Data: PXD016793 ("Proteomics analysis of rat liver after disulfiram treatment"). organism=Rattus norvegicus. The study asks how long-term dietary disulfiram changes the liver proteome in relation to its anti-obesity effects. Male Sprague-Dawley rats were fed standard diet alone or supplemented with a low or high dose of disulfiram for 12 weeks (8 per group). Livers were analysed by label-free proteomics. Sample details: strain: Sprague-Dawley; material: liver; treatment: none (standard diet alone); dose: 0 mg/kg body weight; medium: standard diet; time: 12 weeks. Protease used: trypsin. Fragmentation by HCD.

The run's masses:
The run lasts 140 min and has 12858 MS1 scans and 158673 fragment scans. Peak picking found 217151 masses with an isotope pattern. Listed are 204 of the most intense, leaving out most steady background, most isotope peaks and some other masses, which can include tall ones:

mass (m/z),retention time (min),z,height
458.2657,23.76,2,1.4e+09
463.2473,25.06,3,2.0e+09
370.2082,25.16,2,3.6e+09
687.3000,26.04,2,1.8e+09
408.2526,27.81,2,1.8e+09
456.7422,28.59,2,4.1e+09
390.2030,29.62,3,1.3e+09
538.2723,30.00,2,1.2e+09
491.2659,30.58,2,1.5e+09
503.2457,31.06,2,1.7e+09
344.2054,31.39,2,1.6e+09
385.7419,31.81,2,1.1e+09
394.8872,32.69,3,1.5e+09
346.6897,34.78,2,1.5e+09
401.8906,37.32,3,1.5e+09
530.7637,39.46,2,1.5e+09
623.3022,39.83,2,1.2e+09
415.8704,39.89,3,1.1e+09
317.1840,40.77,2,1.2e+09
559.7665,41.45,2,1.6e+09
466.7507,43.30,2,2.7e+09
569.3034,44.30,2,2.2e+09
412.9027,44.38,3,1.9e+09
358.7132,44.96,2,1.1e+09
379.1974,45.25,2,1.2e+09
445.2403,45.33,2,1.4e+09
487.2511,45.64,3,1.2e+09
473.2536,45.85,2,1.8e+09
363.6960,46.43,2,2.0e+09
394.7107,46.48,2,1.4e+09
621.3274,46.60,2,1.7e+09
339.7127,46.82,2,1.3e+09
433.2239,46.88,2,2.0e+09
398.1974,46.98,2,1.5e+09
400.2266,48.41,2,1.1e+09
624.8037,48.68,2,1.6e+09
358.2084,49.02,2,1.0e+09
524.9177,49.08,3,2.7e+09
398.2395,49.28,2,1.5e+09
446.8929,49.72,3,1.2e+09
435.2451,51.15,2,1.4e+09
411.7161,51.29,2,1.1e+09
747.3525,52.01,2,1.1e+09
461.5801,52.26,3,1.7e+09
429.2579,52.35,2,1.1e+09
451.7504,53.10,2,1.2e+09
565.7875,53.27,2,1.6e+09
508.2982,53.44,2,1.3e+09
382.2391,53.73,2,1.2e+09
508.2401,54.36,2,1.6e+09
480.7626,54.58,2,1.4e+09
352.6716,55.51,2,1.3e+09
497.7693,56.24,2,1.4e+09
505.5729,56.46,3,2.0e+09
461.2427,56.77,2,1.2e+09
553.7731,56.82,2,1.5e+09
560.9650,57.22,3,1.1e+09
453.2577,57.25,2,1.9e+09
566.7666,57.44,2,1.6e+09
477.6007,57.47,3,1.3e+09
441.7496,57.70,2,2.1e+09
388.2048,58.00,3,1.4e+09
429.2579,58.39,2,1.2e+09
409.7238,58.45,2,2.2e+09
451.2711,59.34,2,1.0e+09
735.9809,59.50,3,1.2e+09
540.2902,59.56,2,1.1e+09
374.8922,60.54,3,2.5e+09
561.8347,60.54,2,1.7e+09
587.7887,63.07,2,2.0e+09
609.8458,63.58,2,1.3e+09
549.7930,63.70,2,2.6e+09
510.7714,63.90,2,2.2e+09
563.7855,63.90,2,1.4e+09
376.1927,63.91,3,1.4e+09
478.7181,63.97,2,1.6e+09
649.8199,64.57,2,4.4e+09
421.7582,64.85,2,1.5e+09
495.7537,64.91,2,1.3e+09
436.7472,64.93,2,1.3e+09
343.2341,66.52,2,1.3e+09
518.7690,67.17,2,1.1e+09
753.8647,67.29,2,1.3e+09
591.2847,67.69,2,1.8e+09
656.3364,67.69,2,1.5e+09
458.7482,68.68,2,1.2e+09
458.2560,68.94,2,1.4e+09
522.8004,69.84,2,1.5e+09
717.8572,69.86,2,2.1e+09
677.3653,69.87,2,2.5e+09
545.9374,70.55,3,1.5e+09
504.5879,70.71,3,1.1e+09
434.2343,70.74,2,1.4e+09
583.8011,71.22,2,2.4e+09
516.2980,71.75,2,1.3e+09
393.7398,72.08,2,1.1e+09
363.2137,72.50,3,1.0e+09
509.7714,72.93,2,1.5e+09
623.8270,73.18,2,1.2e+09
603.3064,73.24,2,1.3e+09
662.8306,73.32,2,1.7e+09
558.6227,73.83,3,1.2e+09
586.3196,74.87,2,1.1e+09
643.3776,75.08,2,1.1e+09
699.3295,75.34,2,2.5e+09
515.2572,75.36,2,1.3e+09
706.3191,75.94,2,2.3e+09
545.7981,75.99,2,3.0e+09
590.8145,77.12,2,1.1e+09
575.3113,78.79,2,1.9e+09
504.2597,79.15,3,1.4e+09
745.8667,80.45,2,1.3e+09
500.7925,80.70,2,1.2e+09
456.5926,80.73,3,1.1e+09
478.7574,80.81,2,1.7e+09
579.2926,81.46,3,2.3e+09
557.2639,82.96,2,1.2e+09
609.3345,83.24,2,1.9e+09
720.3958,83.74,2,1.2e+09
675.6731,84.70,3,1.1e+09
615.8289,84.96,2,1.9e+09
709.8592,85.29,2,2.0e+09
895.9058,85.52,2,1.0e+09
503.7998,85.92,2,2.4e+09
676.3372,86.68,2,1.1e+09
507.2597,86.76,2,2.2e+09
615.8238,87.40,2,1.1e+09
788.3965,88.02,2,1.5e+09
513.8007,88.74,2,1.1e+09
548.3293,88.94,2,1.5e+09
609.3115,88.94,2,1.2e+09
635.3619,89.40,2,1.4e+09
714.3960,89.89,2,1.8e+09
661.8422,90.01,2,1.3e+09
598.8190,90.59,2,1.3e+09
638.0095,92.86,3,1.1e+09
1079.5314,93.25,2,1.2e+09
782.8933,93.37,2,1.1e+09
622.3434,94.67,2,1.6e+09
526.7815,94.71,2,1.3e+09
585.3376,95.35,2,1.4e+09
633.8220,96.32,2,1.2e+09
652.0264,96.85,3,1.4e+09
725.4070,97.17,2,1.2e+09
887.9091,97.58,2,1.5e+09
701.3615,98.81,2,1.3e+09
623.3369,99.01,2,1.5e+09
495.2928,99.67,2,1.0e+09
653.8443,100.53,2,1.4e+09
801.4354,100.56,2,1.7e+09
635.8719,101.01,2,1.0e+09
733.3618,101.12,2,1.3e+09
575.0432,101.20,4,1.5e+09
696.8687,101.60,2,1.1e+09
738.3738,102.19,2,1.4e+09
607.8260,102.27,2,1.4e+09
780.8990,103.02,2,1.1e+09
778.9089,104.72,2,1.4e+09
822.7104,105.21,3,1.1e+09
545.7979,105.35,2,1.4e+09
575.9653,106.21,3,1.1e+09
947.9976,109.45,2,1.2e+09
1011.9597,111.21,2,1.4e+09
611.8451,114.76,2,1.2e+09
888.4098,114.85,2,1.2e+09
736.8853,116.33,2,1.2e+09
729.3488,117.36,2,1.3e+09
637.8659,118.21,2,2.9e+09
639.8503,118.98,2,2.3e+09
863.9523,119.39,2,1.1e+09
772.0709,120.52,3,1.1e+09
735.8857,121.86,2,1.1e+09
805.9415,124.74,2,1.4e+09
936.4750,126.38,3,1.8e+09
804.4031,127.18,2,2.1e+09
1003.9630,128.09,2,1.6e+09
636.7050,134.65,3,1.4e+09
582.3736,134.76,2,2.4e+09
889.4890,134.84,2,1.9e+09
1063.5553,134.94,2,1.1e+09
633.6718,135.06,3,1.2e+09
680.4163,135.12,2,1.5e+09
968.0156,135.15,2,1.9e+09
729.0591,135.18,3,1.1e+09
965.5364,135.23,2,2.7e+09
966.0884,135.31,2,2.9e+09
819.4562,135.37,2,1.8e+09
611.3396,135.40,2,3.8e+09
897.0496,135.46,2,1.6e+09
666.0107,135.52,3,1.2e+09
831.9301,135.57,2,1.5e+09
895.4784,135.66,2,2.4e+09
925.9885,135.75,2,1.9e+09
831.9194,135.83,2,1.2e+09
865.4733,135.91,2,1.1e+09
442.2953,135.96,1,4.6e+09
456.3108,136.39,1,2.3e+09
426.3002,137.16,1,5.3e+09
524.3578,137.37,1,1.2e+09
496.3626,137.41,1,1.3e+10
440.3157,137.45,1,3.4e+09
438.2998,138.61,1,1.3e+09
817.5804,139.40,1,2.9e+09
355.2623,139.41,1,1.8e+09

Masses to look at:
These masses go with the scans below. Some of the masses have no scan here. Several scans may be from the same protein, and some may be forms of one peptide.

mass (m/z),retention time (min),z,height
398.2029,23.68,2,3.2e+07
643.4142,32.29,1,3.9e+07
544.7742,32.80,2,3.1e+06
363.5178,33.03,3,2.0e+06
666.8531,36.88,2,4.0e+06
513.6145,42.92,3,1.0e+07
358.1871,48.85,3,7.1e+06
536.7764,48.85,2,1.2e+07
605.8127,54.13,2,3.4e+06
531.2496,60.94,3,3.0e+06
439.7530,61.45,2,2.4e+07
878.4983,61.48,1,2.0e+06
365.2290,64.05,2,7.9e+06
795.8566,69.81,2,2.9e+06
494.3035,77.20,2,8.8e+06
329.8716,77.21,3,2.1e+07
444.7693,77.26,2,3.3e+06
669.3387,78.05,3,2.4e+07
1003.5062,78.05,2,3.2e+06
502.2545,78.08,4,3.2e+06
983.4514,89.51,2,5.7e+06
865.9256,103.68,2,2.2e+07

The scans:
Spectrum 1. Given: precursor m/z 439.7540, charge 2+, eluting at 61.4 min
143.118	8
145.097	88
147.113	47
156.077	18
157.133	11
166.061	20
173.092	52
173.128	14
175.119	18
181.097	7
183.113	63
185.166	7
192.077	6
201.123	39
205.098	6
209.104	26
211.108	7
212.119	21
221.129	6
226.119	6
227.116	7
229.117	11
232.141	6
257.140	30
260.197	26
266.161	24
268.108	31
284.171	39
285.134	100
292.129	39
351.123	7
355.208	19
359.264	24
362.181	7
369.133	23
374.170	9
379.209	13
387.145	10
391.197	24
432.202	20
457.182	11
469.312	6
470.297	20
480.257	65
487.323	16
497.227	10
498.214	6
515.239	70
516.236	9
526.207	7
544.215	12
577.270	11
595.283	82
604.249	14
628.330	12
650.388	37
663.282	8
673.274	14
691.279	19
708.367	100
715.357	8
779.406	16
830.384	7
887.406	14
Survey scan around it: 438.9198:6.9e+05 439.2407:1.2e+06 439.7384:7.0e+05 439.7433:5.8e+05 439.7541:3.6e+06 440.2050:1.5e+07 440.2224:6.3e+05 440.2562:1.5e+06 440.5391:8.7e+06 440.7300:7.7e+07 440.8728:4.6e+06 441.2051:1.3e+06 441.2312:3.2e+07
Rank 1: EVYQVLK
Est. probability: 99%
Source protein: Arsenite methyltransferase (As3mt, Q8VHT6)
Fragment assignments:
- y1, 147.113
- a2, 201.123
- b2-H2O, 211.108
- b2, 229.117
- y2, 260.197
- y3, 359.264
- b3-H2O, 374.170
- y4-H2O, 469.312
- y4-NH3, 470.297
- y4, 487.323
- y5, 650.388
- b6-NH3, 715.357

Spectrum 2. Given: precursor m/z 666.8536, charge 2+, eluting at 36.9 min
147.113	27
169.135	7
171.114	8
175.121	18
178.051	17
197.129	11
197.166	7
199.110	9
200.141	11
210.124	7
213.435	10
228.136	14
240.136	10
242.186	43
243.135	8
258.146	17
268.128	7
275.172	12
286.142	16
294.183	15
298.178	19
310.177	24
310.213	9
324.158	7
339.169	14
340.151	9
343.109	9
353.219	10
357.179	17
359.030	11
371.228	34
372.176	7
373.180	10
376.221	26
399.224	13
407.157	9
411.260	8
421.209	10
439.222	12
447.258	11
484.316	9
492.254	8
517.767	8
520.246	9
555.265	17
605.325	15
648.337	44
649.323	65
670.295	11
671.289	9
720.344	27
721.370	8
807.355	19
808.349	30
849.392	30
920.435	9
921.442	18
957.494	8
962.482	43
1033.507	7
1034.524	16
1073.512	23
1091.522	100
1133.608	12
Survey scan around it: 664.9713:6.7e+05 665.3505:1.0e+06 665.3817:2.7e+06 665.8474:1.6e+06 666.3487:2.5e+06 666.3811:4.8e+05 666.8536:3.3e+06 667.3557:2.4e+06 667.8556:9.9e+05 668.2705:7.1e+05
Rank 1: LKELEDSAATQK
Est. probability: 99%
Source protein: Monoacylglycerol lipase ABHD6 (Abhd6, Q5XI64)
Fragment assignments:
- y1, 147.113
- b2, 242.186
- int. EL, 243.135
- y2-NH3, 258.146
- y2, 275.172
- b3-H2O, 353.219
- b3, 371.228
- int. ELE, 372.176
- y3, 376.221
- y4, 447.258
- b4, 484.316
- y6, 605.325
- y7, 720.344
- y8, 849.392
- b9, 957.494
- y9, 962.482
- y10-H2O, 1073.512
- y10, 1091.522

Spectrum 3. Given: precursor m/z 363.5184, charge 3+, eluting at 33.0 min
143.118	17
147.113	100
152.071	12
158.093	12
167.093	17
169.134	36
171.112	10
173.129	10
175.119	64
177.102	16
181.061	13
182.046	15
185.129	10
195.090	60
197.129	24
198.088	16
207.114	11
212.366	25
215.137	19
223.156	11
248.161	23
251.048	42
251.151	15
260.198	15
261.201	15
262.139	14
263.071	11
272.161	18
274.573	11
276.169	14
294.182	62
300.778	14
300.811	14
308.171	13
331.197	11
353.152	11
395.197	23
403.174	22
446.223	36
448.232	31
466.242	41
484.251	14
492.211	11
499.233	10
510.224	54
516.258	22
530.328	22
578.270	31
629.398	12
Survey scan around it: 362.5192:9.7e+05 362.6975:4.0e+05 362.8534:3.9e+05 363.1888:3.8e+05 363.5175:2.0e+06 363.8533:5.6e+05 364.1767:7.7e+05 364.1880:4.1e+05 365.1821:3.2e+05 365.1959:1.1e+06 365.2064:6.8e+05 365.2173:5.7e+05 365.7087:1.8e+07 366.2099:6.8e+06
Rank 1: GHITGIDM[Oxidation]TK
Est. probability: 99%
Source protein: Arsenite methyltransferase (As3mt, Q8VHT6)
Fragment assignments:
- y1, 147.113
- a2, 167.093
- b2, 195.090
- y2, 248.161
- int. ITG, 272.161
- b3, 308.171
- y3-CH4SO, 331.197
- y3, 395.197
- y4-CH4SO, 446.223
- b5-H2O, 448.232
- b5, 466.242
- y4-H2O, 492.211
- y4, 510.224
- y9 2+, 516.258

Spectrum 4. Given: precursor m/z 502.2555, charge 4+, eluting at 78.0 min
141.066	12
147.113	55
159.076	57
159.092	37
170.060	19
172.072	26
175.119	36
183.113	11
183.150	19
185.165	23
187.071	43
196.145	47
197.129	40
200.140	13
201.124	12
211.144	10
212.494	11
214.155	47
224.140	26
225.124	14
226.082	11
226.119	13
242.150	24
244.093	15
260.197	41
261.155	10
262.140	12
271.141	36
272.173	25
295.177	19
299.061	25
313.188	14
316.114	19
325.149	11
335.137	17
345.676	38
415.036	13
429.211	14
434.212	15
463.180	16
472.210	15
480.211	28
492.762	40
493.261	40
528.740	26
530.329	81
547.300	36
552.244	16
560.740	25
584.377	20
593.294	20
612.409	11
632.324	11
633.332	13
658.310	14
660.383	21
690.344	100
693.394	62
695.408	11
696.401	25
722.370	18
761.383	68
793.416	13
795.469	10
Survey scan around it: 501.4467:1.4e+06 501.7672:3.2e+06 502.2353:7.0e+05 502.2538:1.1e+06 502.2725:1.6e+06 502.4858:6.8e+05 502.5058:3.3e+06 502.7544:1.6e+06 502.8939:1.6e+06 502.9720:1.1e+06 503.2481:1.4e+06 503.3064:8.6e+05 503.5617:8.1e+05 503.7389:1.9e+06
Rank 1: DAEIHKDVQNYYGNVLK
Est. probability: 90%
Source protein: Arsenite methyltransferase (As3mt, Q8VHT6)
Fragment assignments:
- y1, 147.113
- a2, 159.076
- b2, 187.071
- y2, 260.197
- int. GNV, 271.141
- b3, 316.114
- int. YGN, 335.137
- y5, 530.329
- y6, 693.394

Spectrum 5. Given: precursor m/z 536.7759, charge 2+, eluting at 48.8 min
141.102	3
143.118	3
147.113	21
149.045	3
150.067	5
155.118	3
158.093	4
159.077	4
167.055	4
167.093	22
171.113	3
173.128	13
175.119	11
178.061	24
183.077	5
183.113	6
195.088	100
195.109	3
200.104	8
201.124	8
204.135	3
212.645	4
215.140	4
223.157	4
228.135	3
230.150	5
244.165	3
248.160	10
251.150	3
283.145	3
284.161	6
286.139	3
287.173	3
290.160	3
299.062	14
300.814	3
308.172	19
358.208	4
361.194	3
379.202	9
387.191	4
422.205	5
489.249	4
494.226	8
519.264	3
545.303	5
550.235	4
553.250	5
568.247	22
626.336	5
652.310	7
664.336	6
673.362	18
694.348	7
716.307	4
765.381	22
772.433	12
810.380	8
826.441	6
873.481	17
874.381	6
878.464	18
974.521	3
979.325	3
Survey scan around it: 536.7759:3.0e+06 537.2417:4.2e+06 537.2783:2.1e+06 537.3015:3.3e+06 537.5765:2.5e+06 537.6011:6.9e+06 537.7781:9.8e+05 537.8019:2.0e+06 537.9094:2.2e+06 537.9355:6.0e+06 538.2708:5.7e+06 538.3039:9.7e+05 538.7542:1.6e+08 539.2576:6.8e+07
Compared with scan 3, this peptide measures about 16.00 Da lighter. Recurring here: that scan's b2, b3, y1 and y2. Shifted by that mass: that scan's y3 to 379.202, y4 to 494.226.
Rank 1: GHITGIDMTK
Est. probability: 99%
Source protein: Arsenite methyltransferase (As3mt, Q8VHT6)
Fragment assignments:
- int. GI-CO, 143.118
- y1, 147.113
- a2, 167.093
- int. GI, 171.113
- b2, 195.088
- int. IT, 215.140
- int. HI-CO, 223.157
- y2-H2O, 230.150
- y2, 248.160
- int. HI, 251.150
- int. GID, 286.139
- b3-H2O, 290.160
- b3, 308.172
- y3-H2O, 361.194
- y3, 379.202
- int. TGID, 387.191
- y4, 494.226
- y6, 664.336
- b7, 694.348
- y7, 765.381
- y8, 878.464
Apparently also in the isolation window: SAHGTNPASAYMAGM[Oxidation]K (3+, m/z 537.24): b2 159.077, y4 422.205, y5 553.250, b6 568.247, y6 716.307, y8 874.381

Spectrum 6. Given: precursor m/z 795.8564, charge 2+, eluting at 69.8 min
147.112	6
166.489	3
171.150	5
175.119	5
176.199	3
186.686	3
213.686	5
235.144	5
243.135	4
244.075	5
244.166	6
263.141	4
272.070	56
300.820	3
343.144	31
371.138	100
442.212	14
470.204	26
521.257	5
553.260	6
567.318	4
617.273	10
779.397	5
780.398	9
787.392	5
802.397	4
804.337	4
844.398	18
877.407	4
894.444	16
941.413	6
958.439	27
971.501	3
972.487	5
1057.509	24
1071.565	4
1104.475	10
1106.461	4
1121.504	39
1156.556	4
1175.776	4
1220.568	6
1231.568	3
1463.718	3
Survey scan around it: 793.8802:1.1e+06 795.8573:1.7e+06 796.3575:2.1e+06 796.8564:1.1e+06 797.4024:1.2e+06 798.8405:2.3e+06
Rank 1: C[Carbamidomethyl]Q[Ammonia-loss]VVYNGGIM[Oxidation]GHEK
Est. probability: 75%
Source protein: Arsenite methyltransferase (As3mt, Q8VHT6), if the peptide is right
Fragment assignments:
- y1, 147.112
- int. VY-CO, 235.144
- a2, 244.075
- int. VY, 263.141
- b2, 272.070
- a3, 343.144
- b3, 371.138
- a4, 442.212
- b4, 470.204
- y5, 617.273
- y8-CH4SO, 780.398
- b7, 804.337
- y8, 844.398
- y9-CH4SO, 894.444
- y9-NH3, 941.413
- y9, 958.439
- y10-CH4SO, 1057.509
- y10-NH3, 1104.475
- y10, 1121.504
- y11, 1220.568

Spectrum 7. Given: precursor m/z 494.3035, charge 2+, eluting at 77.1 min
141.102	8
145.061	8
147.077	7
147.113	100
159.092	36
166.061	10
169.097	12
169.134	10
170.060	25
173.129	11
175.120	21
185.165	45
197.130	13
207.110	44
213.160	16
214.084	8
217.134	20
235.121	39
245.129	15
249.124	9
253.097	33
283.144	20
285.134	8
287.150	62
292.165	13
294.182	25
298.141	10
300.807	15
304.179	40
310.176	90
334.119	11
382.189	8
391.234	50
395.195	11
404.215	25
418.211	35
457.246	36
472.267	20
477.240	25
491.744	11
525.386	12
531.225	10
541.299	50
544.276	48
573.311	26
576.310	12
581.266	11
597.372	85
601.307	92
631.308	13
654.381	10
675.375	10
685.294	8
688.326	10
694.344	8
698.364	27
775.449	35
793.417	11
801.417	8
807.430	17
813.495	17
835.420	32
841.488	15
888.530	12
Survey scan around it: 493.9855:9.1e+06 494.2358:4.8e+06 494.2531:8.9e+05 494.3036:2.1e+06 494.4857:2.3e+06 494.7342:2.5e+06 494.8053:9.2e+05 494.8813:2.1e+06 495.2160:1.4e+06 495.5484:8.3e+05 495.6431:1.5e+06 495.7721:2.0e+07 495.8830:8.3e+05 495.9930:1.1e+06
Rank 1: VIIRDPFK
Est. probability: 95%
Source protein: Arsenite methyltransferase (As3mt, Q8VHT6)
Fragment assignments:
- y1, 147.113
- a2, 185.165
- b2, 213.160
- y2, 294.182
- y3, 391.234
- b5, 597.372
- y6, 775.449
- a7, 813.495
- b7, 841.488
- y7, 888.530
Apparently also in the isolation window: FRPAEPHFTSDGSSFYK (4+, m/z 493.98): b2 304.179, y2 310.176, y3 457.246, b4 472.267, y4 544.276, b5 601.307, y5 631.308, y6 688.326, b6 698.364, b7 835.420

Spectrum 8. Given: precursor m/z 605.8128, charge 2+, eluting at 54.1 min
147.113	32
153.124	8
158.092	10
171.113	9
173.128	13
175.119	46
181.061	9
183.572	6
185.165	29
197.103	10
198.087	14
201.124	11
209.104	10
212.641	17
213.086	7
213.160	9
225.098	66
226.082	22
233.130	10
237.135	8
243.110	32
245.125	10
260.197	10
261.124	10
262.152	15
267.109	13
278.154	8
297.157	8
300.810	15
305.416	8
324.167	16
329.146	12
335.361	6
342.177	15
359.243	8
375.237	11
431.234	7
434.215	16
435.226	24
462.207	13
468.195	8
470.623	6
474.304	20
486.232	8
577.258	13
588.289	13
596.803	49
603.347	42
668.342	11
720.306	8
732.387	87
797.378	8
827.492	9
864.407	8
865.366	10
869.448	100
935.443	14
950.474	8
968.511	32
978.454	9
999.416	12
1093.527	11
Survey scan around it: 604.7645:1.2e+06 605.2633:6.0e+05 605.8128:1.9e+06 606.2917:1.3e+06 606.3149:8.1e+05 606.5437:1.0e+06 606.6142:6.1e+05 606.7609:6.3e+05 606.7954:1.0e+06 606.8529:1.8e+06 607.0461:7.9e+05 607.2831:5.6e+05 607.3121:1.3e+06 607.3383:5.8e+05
Rank 1: QNVHEEVISR
Est. probability: 99%
Source protein: Arsenite methyltransferase (As3mt, Q8VHT6)
Fragment assignments:
- y1-NH3, 158.092
- int. IS-CO, 173.128
- y1, 175.119
- int. VI-CO, 185.165
- int. IS, 201.124
- int. VI, 213.160
- b2-H2O, 225.098
- b2-NH3, 226.082
- int. VH, 237.135
- b2, 243.110
- y2-NH3, 245.125
- y2, 262.152
- int. HE, 267.109
- b3-H2O, 324.167
- b3, 342.177
- y3, 375.237
- y7 2+, 435.226
- b4-NH3, 462.207
- y4, 474.304
- parent-H2O 2+, 596.803
- y5, 603.347
- b6-NH3, 720.306
- y6, 732.387
- y7, 869.448
- y8, 968.511

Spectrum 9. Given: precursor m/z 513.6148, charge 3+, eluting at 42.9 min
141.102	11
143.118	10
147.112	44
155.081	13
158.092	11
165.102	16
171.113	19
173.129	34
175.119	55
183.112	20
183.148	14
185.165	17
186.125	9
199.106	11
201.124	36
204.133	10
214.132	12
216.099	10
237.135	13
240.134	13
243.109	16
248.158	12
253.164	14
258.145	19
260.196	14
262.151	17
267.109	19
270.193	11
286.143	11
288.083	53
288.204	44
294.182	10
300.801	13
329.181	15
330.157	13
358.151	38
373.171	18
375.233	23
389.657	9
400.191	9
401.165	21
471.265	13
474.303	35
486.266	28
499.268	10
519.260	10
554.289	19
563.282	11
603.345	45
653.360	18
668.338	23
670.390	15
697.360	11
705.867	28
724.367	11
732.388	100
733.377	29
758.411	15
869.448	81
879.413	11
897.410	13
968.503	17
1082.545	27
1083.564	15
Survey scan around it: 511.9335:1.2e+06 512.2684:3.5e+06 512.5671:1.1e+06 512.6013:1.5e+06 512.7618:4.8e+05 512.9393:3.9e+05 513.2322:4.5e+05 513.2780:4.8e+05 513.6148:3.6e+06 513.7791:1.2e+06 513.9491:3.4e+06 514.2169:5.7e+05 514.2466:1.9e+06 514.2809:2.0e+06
Compared with scan 8, this peptide measures about 328.21 Da heavier. Shared peaks include that scan's y1, y2, y3, y4, y5, y6, y7 and y8. Moved by the same mass: that scan's b3 to 670.390 (b6 here).
Rank 1: KSLQNVHEEVISR
Est. probability: 99%
Source protein: Arsenite methyltransferase (As3mt, Q8VHT6)
Fragment assignments:
- y1-NH3, 158.092
- y1, 175.119
- b2-NH3, 199.106
- y2, 262.151
- int. SLQ, 329.181
- y3, 375.233
- y4, 474.303
- b5-NH3, 554.289
- y5, 603.345
- b6-NH3, 653.360
- b6, 670.390
- y12-NH3 2+, 697.360
- y12 2+, 705.867
- y6, 732.388
- y7, 869.448
- y8, 968.503
- y9, 1082.545

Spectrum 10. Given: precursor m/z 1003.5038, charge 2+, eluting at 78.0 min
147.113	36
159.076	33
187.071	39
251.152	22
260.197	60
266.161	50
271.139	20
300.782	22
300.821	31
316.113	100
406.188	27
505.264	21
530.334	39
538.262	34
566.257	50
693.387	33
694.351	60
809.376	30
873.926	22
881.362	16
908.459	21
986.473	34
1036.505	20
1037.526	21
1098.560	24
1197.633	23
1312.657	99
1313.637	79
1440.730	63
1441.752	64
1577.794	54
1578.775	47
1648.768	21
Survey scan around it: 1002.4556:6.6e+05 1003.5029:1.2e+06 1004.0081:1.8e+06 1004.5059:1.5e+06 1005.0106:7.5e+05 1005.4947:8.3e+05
Same neutral mass as scan 4, in a different charge state and at about the same time. Shared peaks include that scan's b2, b3, y1, y2, y5 and y6.
Rank 1: DAEIHKDVQNYYGNVLK
Est. probability: 99%
Source protein: Arsenite methyltransferase (As3mt, Q8VHT6)
Fragment assignments:
- y1, 147.113
- a2, 159.076
- b2, 187.071
- int. IH, 251.152
- y2, 260.197
- int. HK, 266.161
- int. GNV, 271.139
- b3, 316.113
- y5, 530.334
- a5, 538.262
- b5, 566.257
- y6, 693.387
- b6, 694.351
- b7, 809.376
- b8, 908.459
- b9, 1036.505
- y9, 1098.560
- y10, 1197.633
- y11, 1312.657
- b11, 1313.637
- y12, 1440.730
- y13, 1577.794

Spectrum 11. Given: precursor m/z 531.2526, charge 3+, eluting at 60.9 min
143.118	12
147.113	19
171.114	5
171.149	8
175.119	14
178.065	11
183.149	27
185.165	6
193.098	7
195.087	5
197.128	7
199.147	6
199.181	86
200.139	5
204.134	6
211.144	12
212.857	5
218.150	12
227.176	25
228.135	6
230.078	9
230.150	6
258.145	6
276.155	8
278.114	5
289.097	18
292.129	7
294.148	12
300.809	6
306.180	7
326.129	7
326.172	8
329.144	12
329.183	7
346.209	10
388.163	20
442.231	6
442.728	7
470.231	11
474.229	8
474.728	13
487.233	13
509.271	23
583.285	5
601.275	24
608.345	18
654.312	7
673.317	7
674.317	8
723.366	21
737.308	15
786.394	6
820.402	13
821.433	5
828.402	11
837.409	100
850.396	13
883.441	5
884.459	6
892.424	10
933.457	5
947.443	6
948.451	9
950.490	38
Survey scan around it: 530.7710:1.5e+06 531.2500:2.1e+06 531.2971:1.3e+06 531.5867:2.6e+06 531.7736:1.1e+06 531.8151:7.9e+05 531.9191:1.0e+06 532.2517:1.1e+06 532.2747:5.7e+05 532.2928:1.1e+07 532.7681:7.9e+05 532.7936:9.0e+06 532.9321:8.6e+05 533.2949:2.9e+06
Rank 1: C[Carbamidomethyl]QVVYNGGIMGHEK
Est. probability: 99%
Source protein: Arsenite methyltransferase (As3mt, Q8VHT6)
Fragment assignments:
- y1, 147.113
- y2-H2O, 258.145
- y2, 276.155
- b2, 289.097
- b3, 388.163
- y4, 470.231
- b4, 487.233
- y5, 601.275
- y8, 828.402

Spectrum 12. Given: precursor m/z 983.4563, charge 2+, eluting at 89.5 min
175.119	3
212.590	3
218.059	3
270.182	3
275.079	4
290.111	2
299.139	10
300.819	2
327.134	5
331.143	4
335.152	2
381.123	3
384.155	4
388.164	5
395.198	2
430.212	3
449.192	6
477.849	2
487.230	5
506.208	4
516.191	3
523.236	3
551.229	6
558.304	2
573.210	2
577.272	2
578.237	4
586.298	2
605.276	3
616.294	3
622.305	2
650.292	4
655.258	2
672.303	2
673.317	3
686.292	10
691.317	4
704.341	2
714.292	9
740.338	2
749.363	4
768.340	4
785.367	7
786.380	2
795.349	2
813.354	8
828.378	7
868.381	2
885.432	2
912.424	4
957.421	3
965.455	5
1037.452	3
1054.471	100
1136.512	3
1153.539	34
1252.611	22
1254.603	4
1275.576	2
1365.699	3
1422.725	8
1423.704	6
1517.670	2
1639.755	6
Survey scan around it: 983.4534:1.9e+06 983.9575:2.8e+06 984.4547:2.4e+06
Rank 1: YYGC[Carbamidomethyl]GLVVPEHLENC[Carbamidomethyl]R
Est. probability: 99%
Source protein: Arsenite methyltransferase (As3mt, Q8VHT6)
Fragment assignments:
- y1, 175.119
- int. GC[Carbamidomethyl], 218.059
- int. GLV, 270.182
- int. NC[Carbamidomethyl], 275.079
- a2, 299.139
- b2, 327.134
- int. C[Carbamidomethyl]GL, 331.143
- y2, 335.152
- int. YGC[Carbamidomethyl], 381.123
- b3, 384.155
- int. GC[Carbamidomethyl]GL, 388.164
- int. C[Carbamidomethyl]GLV, 430.212
- y3, 449.192
- y9 2+, 577.272
- y4, 578.237
- y5-H2O, 673.317
- a6, 686.292
- y5, 691.317
- b6, 714.292
- a7, 785.367
- b7-H2O, 795.349
- b7, 813.354
- y6, 828.378
- b8, 912.424
- y7, 957.421
- y8-NH3, 1037.452
- y8, 1054.471
- y9-NH3, 1136.512
- y9, 1153.539
- y10, 1252.611
- b11, 1275.576
- y11, 1365.699
- y12, 1422.725
- y14, 1639.755

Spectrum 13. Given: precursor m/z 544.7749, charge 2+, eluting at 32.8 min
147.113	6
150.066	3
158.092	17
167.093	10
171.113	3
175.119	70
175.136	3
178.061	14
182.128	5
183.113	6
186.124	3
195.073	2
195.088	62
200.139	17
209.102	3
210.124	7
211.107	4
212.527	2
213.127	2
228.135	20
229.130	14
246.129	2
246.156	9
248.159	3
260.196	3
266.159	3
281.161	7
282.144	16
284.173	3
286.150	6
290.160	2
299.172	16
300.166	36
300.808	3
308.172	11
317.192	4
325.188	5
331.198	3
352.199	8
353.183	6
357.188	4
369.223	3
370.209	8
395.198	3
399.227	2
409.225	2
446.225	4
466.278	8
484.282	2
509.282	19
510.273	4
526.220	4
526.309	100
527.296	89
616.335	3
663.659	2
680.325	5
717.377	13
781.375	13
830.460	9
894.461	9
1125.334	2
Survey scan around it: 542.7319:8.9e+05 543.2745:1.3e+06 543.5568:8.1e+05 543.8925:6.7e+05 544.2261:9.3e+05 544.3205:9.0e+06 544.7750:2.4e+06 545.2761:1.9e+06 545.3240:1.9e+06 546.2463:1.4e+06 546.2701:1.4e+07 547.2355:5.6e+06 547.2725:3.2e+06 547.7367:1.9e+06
The same neutral mass as scan 3, at another charge and at about the same time. Shared peaks include that scan's b2, b3, y1, y2 and y3.
Rank 1: GHITGIDM[Oxidation]TK
Est. probability: 99%
Source protein: Arsenite methyltransferase (As3mt, Q8VHT6)
Fragment assignments:
- y1, 147.113
- a2, 167.093
- b2, 195.088
- y2, 248.159
- b6-H2O 2+, 281.161
- b6 2+, 290.160
- b3, 308.172
- y3-CH4SO, 331.198
- y3, 395.198
- b4, 409.225
- y4-CH4SO, 446.225
- y6, 680.325
- y7-CH4SO, 717.377
- y7, 781.375
- y8-CH4SO, 830.460
- y8, 894.461

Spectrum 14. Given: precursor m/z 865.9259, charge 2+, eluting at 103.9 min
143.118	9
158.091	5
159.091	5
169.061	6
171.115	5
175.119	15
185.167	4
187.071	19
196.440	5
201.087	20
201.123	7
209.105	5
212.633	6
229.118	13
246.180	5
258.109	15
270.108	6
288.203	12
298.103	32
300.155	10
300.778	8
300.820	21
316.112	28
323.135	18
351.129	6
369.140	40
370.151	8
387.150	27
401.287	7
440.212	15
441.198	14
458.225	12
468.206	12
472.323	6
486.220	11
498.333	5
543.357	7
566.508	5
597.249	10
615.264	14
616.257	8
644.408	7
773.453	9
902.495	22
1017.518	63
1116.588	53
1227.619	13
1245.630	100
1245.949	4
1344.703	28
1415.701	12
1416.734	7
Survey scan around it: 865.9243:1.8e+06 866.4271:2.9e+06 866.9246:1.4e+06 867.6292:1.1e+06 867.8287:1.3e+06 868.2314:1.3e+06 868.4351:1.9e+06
Rank 1: EGEAVEVDEETAAILR
Est. probability: 99%
Source protein: Arsenite methyltransferase (As3mt, Q8VHT6)
Fragment assignments:
- int. AV-CO, 143.118
- y1-NH3, 158.091
- b2-H2O, 169.061
- int. AV, 171.115
- y1, 175.119
- b2, 187.071
- int. EA, 201.087
- int. VE-CO, 201.123
- int. VE, 229.118
- int. GEA, 258.109
- y2, 288.203
- b3-H2O, 298.103
- int. EAV, 300.155
- b3, 316.112
- b4-H2O, 369.140
- b4, 387.150
- y3, 401.287
- a5, 458.225
- b5-H2O, 468.206
- y4, 472.323
- b5, 486.220
- y5, 543.357
- b6-H2O, 597.249
- b6, 615.264
- y6, 644.408
- y7, 773.453
- y8, 902.495
- y9, 1017.518
- y10, 1116.588
- y11-H2O, 1227.619
- y11, 1245.630
- y12, 1344.703

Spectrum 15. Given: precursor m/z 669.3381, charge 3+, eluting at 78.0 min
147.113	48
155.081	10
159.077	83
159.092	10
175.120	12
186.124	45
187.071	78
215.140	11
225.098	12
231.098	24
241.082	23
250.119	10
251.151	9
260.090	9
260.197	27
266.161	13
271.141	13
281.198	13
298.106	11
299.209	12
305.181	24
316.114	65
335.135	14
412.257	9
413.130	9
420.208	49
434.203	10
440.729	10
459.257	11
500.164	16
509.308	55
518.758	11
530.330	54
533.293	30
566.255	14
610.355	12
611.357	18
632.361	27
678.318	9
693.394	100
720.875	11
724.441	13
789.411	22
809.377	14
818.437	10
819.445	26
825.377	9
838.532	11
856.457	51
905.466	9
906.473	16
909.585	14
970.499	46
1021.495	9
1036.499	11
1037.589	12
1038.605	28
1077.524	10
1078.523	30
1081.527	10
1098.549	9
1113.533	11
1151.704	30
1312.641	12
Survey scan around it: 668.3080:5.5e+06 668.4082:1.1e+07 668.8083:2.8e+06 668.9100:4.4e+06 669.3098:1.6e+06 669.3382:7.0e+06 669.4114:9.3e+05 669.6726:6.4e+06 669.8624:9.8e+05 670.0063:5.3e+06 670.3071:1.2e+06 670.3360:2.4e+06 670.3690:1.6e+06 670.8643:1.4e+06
Same neutral mass as scan 4, in a different charge state and at about the same time. Recurring here: scan 4's b2, b3, y1, y2, y5 and y6.
Rank 1: DAEIHKDVQNYYGNVLK
Est. probability: 99%
Source protein: Arsenite methyltransferase (As3mt, Q8VHT6)
Fragment assignments:
- y1, 147.113
- a2, 159.077
- b2, 187.071
- int. IH, 251.151
- y2, 260.197
- int. HK, 266.161
- int. GNV, 271.141
- b3-H2O, 298.106
- b3, 316.114
- int. YGN, 335.135
- int. YGNV, 434.203
- b9 2+, 518.758
- y5, 530.330
- b5, 566.255
- y6, 693.394
- y12 2+, 720.875
- y13 2+, 789.411
- b7, 809.377
- y7, 856.457
- y8, 970.499
- b9, 1036.499
- y9-NH3, 1081.527
- y9, 1098.549
- y11, 1312.641
Apparently also in the isolation window: GKLEAIITPPPAK (2+, m/z 667.91): b2 186.124, b3 299.209, y4 412.257, y5 509.308, y6 610.355

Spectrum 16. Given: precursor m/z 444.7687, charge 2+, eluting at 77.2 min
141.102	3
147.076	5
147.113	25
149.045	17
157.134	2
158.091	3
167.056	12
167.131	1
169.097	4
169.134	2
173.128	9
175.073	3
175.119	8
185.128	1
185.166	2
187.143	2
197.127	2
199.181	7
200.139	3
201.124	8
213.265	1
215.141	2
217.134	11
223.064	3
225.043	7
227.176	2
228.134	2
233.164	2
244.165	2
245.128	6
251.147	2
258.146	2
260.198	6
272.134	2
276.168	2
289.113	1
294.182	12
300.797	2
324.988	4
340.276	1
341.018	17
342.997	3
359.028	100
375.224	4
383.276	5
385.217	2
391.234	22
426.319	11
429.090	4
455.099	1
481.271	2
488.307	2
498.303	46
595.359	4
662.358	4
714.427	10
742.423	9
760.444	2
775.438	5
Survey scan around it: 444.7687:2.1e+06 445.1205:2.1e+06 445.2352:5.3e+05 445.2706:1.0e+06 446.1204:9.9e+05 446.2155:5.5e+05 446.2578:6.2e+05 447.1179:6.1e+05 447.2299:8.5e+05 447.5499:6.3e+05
Compared with scan 7, this peptide measures about 99.07 Da lighter. The peaks in common include that scan's y1, y2, y3 and y6. Moved by the same mass: that scan's b5 to 498.303 (b4 here), b7 to 742.423 (b6 here).
Rank 1: IIRDPFK
Est. probability: 98%
Source protein: Arsenite methyltransferase (As3mt, Q8VHT6)
Fragment assignments:
- y1, 147.113
- a2, 199.181
- b2, 227.176
- y2, 294.182
- b3, 383.276
- int. IRD, 385.217
- y3, 391.234
- b4-NH3, 481.271
- b4, 498.303
- b5, 595.359
- y5, 662.358
- a6, 714.427
- b6, 742.423
- y6, 775.438

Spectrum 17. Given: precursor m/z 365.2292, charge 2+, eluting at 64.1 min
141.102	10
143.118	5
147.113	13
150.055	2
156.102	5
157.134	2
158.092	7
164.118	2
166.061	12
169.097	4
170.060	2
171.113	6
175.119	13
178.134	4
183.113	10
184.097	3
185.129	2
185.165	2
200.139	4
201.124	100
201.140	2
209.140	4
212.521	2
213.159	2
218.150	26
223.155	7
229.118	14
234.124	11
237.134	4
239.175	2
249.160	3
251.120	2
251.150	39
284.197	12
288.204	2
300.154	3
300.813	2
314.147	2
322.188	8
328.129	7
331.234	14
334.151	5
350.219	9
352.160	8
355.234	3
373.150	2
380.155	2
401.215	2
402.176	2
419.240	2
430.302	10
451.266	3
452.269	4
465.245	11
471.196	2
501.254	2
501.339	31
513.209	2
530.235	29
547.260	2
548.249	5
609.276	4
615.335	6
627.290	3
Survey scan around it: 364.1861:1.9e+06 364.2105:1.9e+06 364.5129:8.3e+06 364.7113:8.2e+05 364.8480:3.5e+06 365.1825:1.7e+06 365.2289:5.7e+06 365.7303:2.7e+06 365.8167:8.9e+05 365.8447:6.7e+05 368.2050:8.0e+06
Rank 1: DLAVIAK
Est. probability: 65%
Source protein: Arsenite methyltransferase (As3mt, Q8VHT6), if the peptide is right
Fragment assignments:
- int. AV-CO, 143.118
- y1, 147.113
- int. LA-CO, 157.134
- int. AV, 171.113
- int. LA, 185.129
- int. VI-CO, 185.165
- y2-H2O, 200.139
- a2, 201.124
- int. VI, 213.159
- y2, 218.150
- b2, 229.118
- int. LAV, 284.197
- b3, 300.154
- y3, 331.234
- int. AVIA, 355.234
- y4, 430.302
- y5, 501.339

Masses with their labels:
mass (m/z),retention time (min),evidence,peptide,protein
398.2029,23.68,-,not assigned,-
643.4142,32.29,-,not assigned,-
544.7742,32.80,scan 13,GHITGIDM[Oxidation]TK,As3mt
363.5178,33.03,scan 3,GHITGIDM[Oxidation]TK,As3mt
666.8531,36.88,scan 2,LKELEDSAATQK,Abhd6
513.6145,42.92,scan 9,KSLQNVHEEVISR,As3mt
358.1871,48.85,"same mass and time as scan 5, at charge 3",GHITGIDMTK,As3mt
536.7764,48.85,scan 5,GHITGIDMTK,As3mt
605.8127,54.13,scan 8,QNVHEEVISR,As3mt
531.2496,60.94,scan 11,C[Carbamidomethyl]QVVYNGGIMGHEK,As3mt
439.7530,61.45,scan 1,EVYQVLK,As3mt
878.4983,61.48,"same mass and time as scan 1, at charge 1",EVYQVLK,As3mt
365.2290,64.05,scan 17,DLAVIAK (uncertain),"As3mt, if the peptide is right"
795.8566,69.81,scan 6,C[Carbamidomethyl]Q[Ammonia-loss]VVYNGGIM[Oxidation]GHEK (uncertain),"As3mt, if the peptide is right"
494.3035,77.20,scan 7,VIIRDPFK,As3mt
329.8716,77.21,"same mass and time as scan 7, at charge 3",VIIRDPFK,As3mt
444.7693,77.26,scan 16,IIRDPFK,As3mt
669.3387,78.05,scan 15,DAEIHKDVQNYYGNVLK,As3mt
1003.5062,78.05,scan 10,DAEIHKDVQNYYGNVLK,As3mt
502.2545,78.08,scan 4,DAEIHKDVQNYYGNVLK,As3mt
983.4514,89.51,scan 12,YYGC[Carbamidomethyl]GLVVPEHLENC[Carbamidomethyl]R,As3mt
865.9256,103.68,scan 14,EGEAVEVDEETAAILR,As3mt

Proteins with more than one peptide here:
- Scans 1, 3, 4, 5, 7, 8, 9, 10, 11, 12, 13, 14, 15 and 16: 10 peptides of Arsenite methyltransferase (As3mt, Q8VHT6). These scans cover residues 6-22, 45-73, 96-105, 170-176, 271-284, 296-311 and 335-342 of its 369 residues. Scans 6 and 17 may belong here too.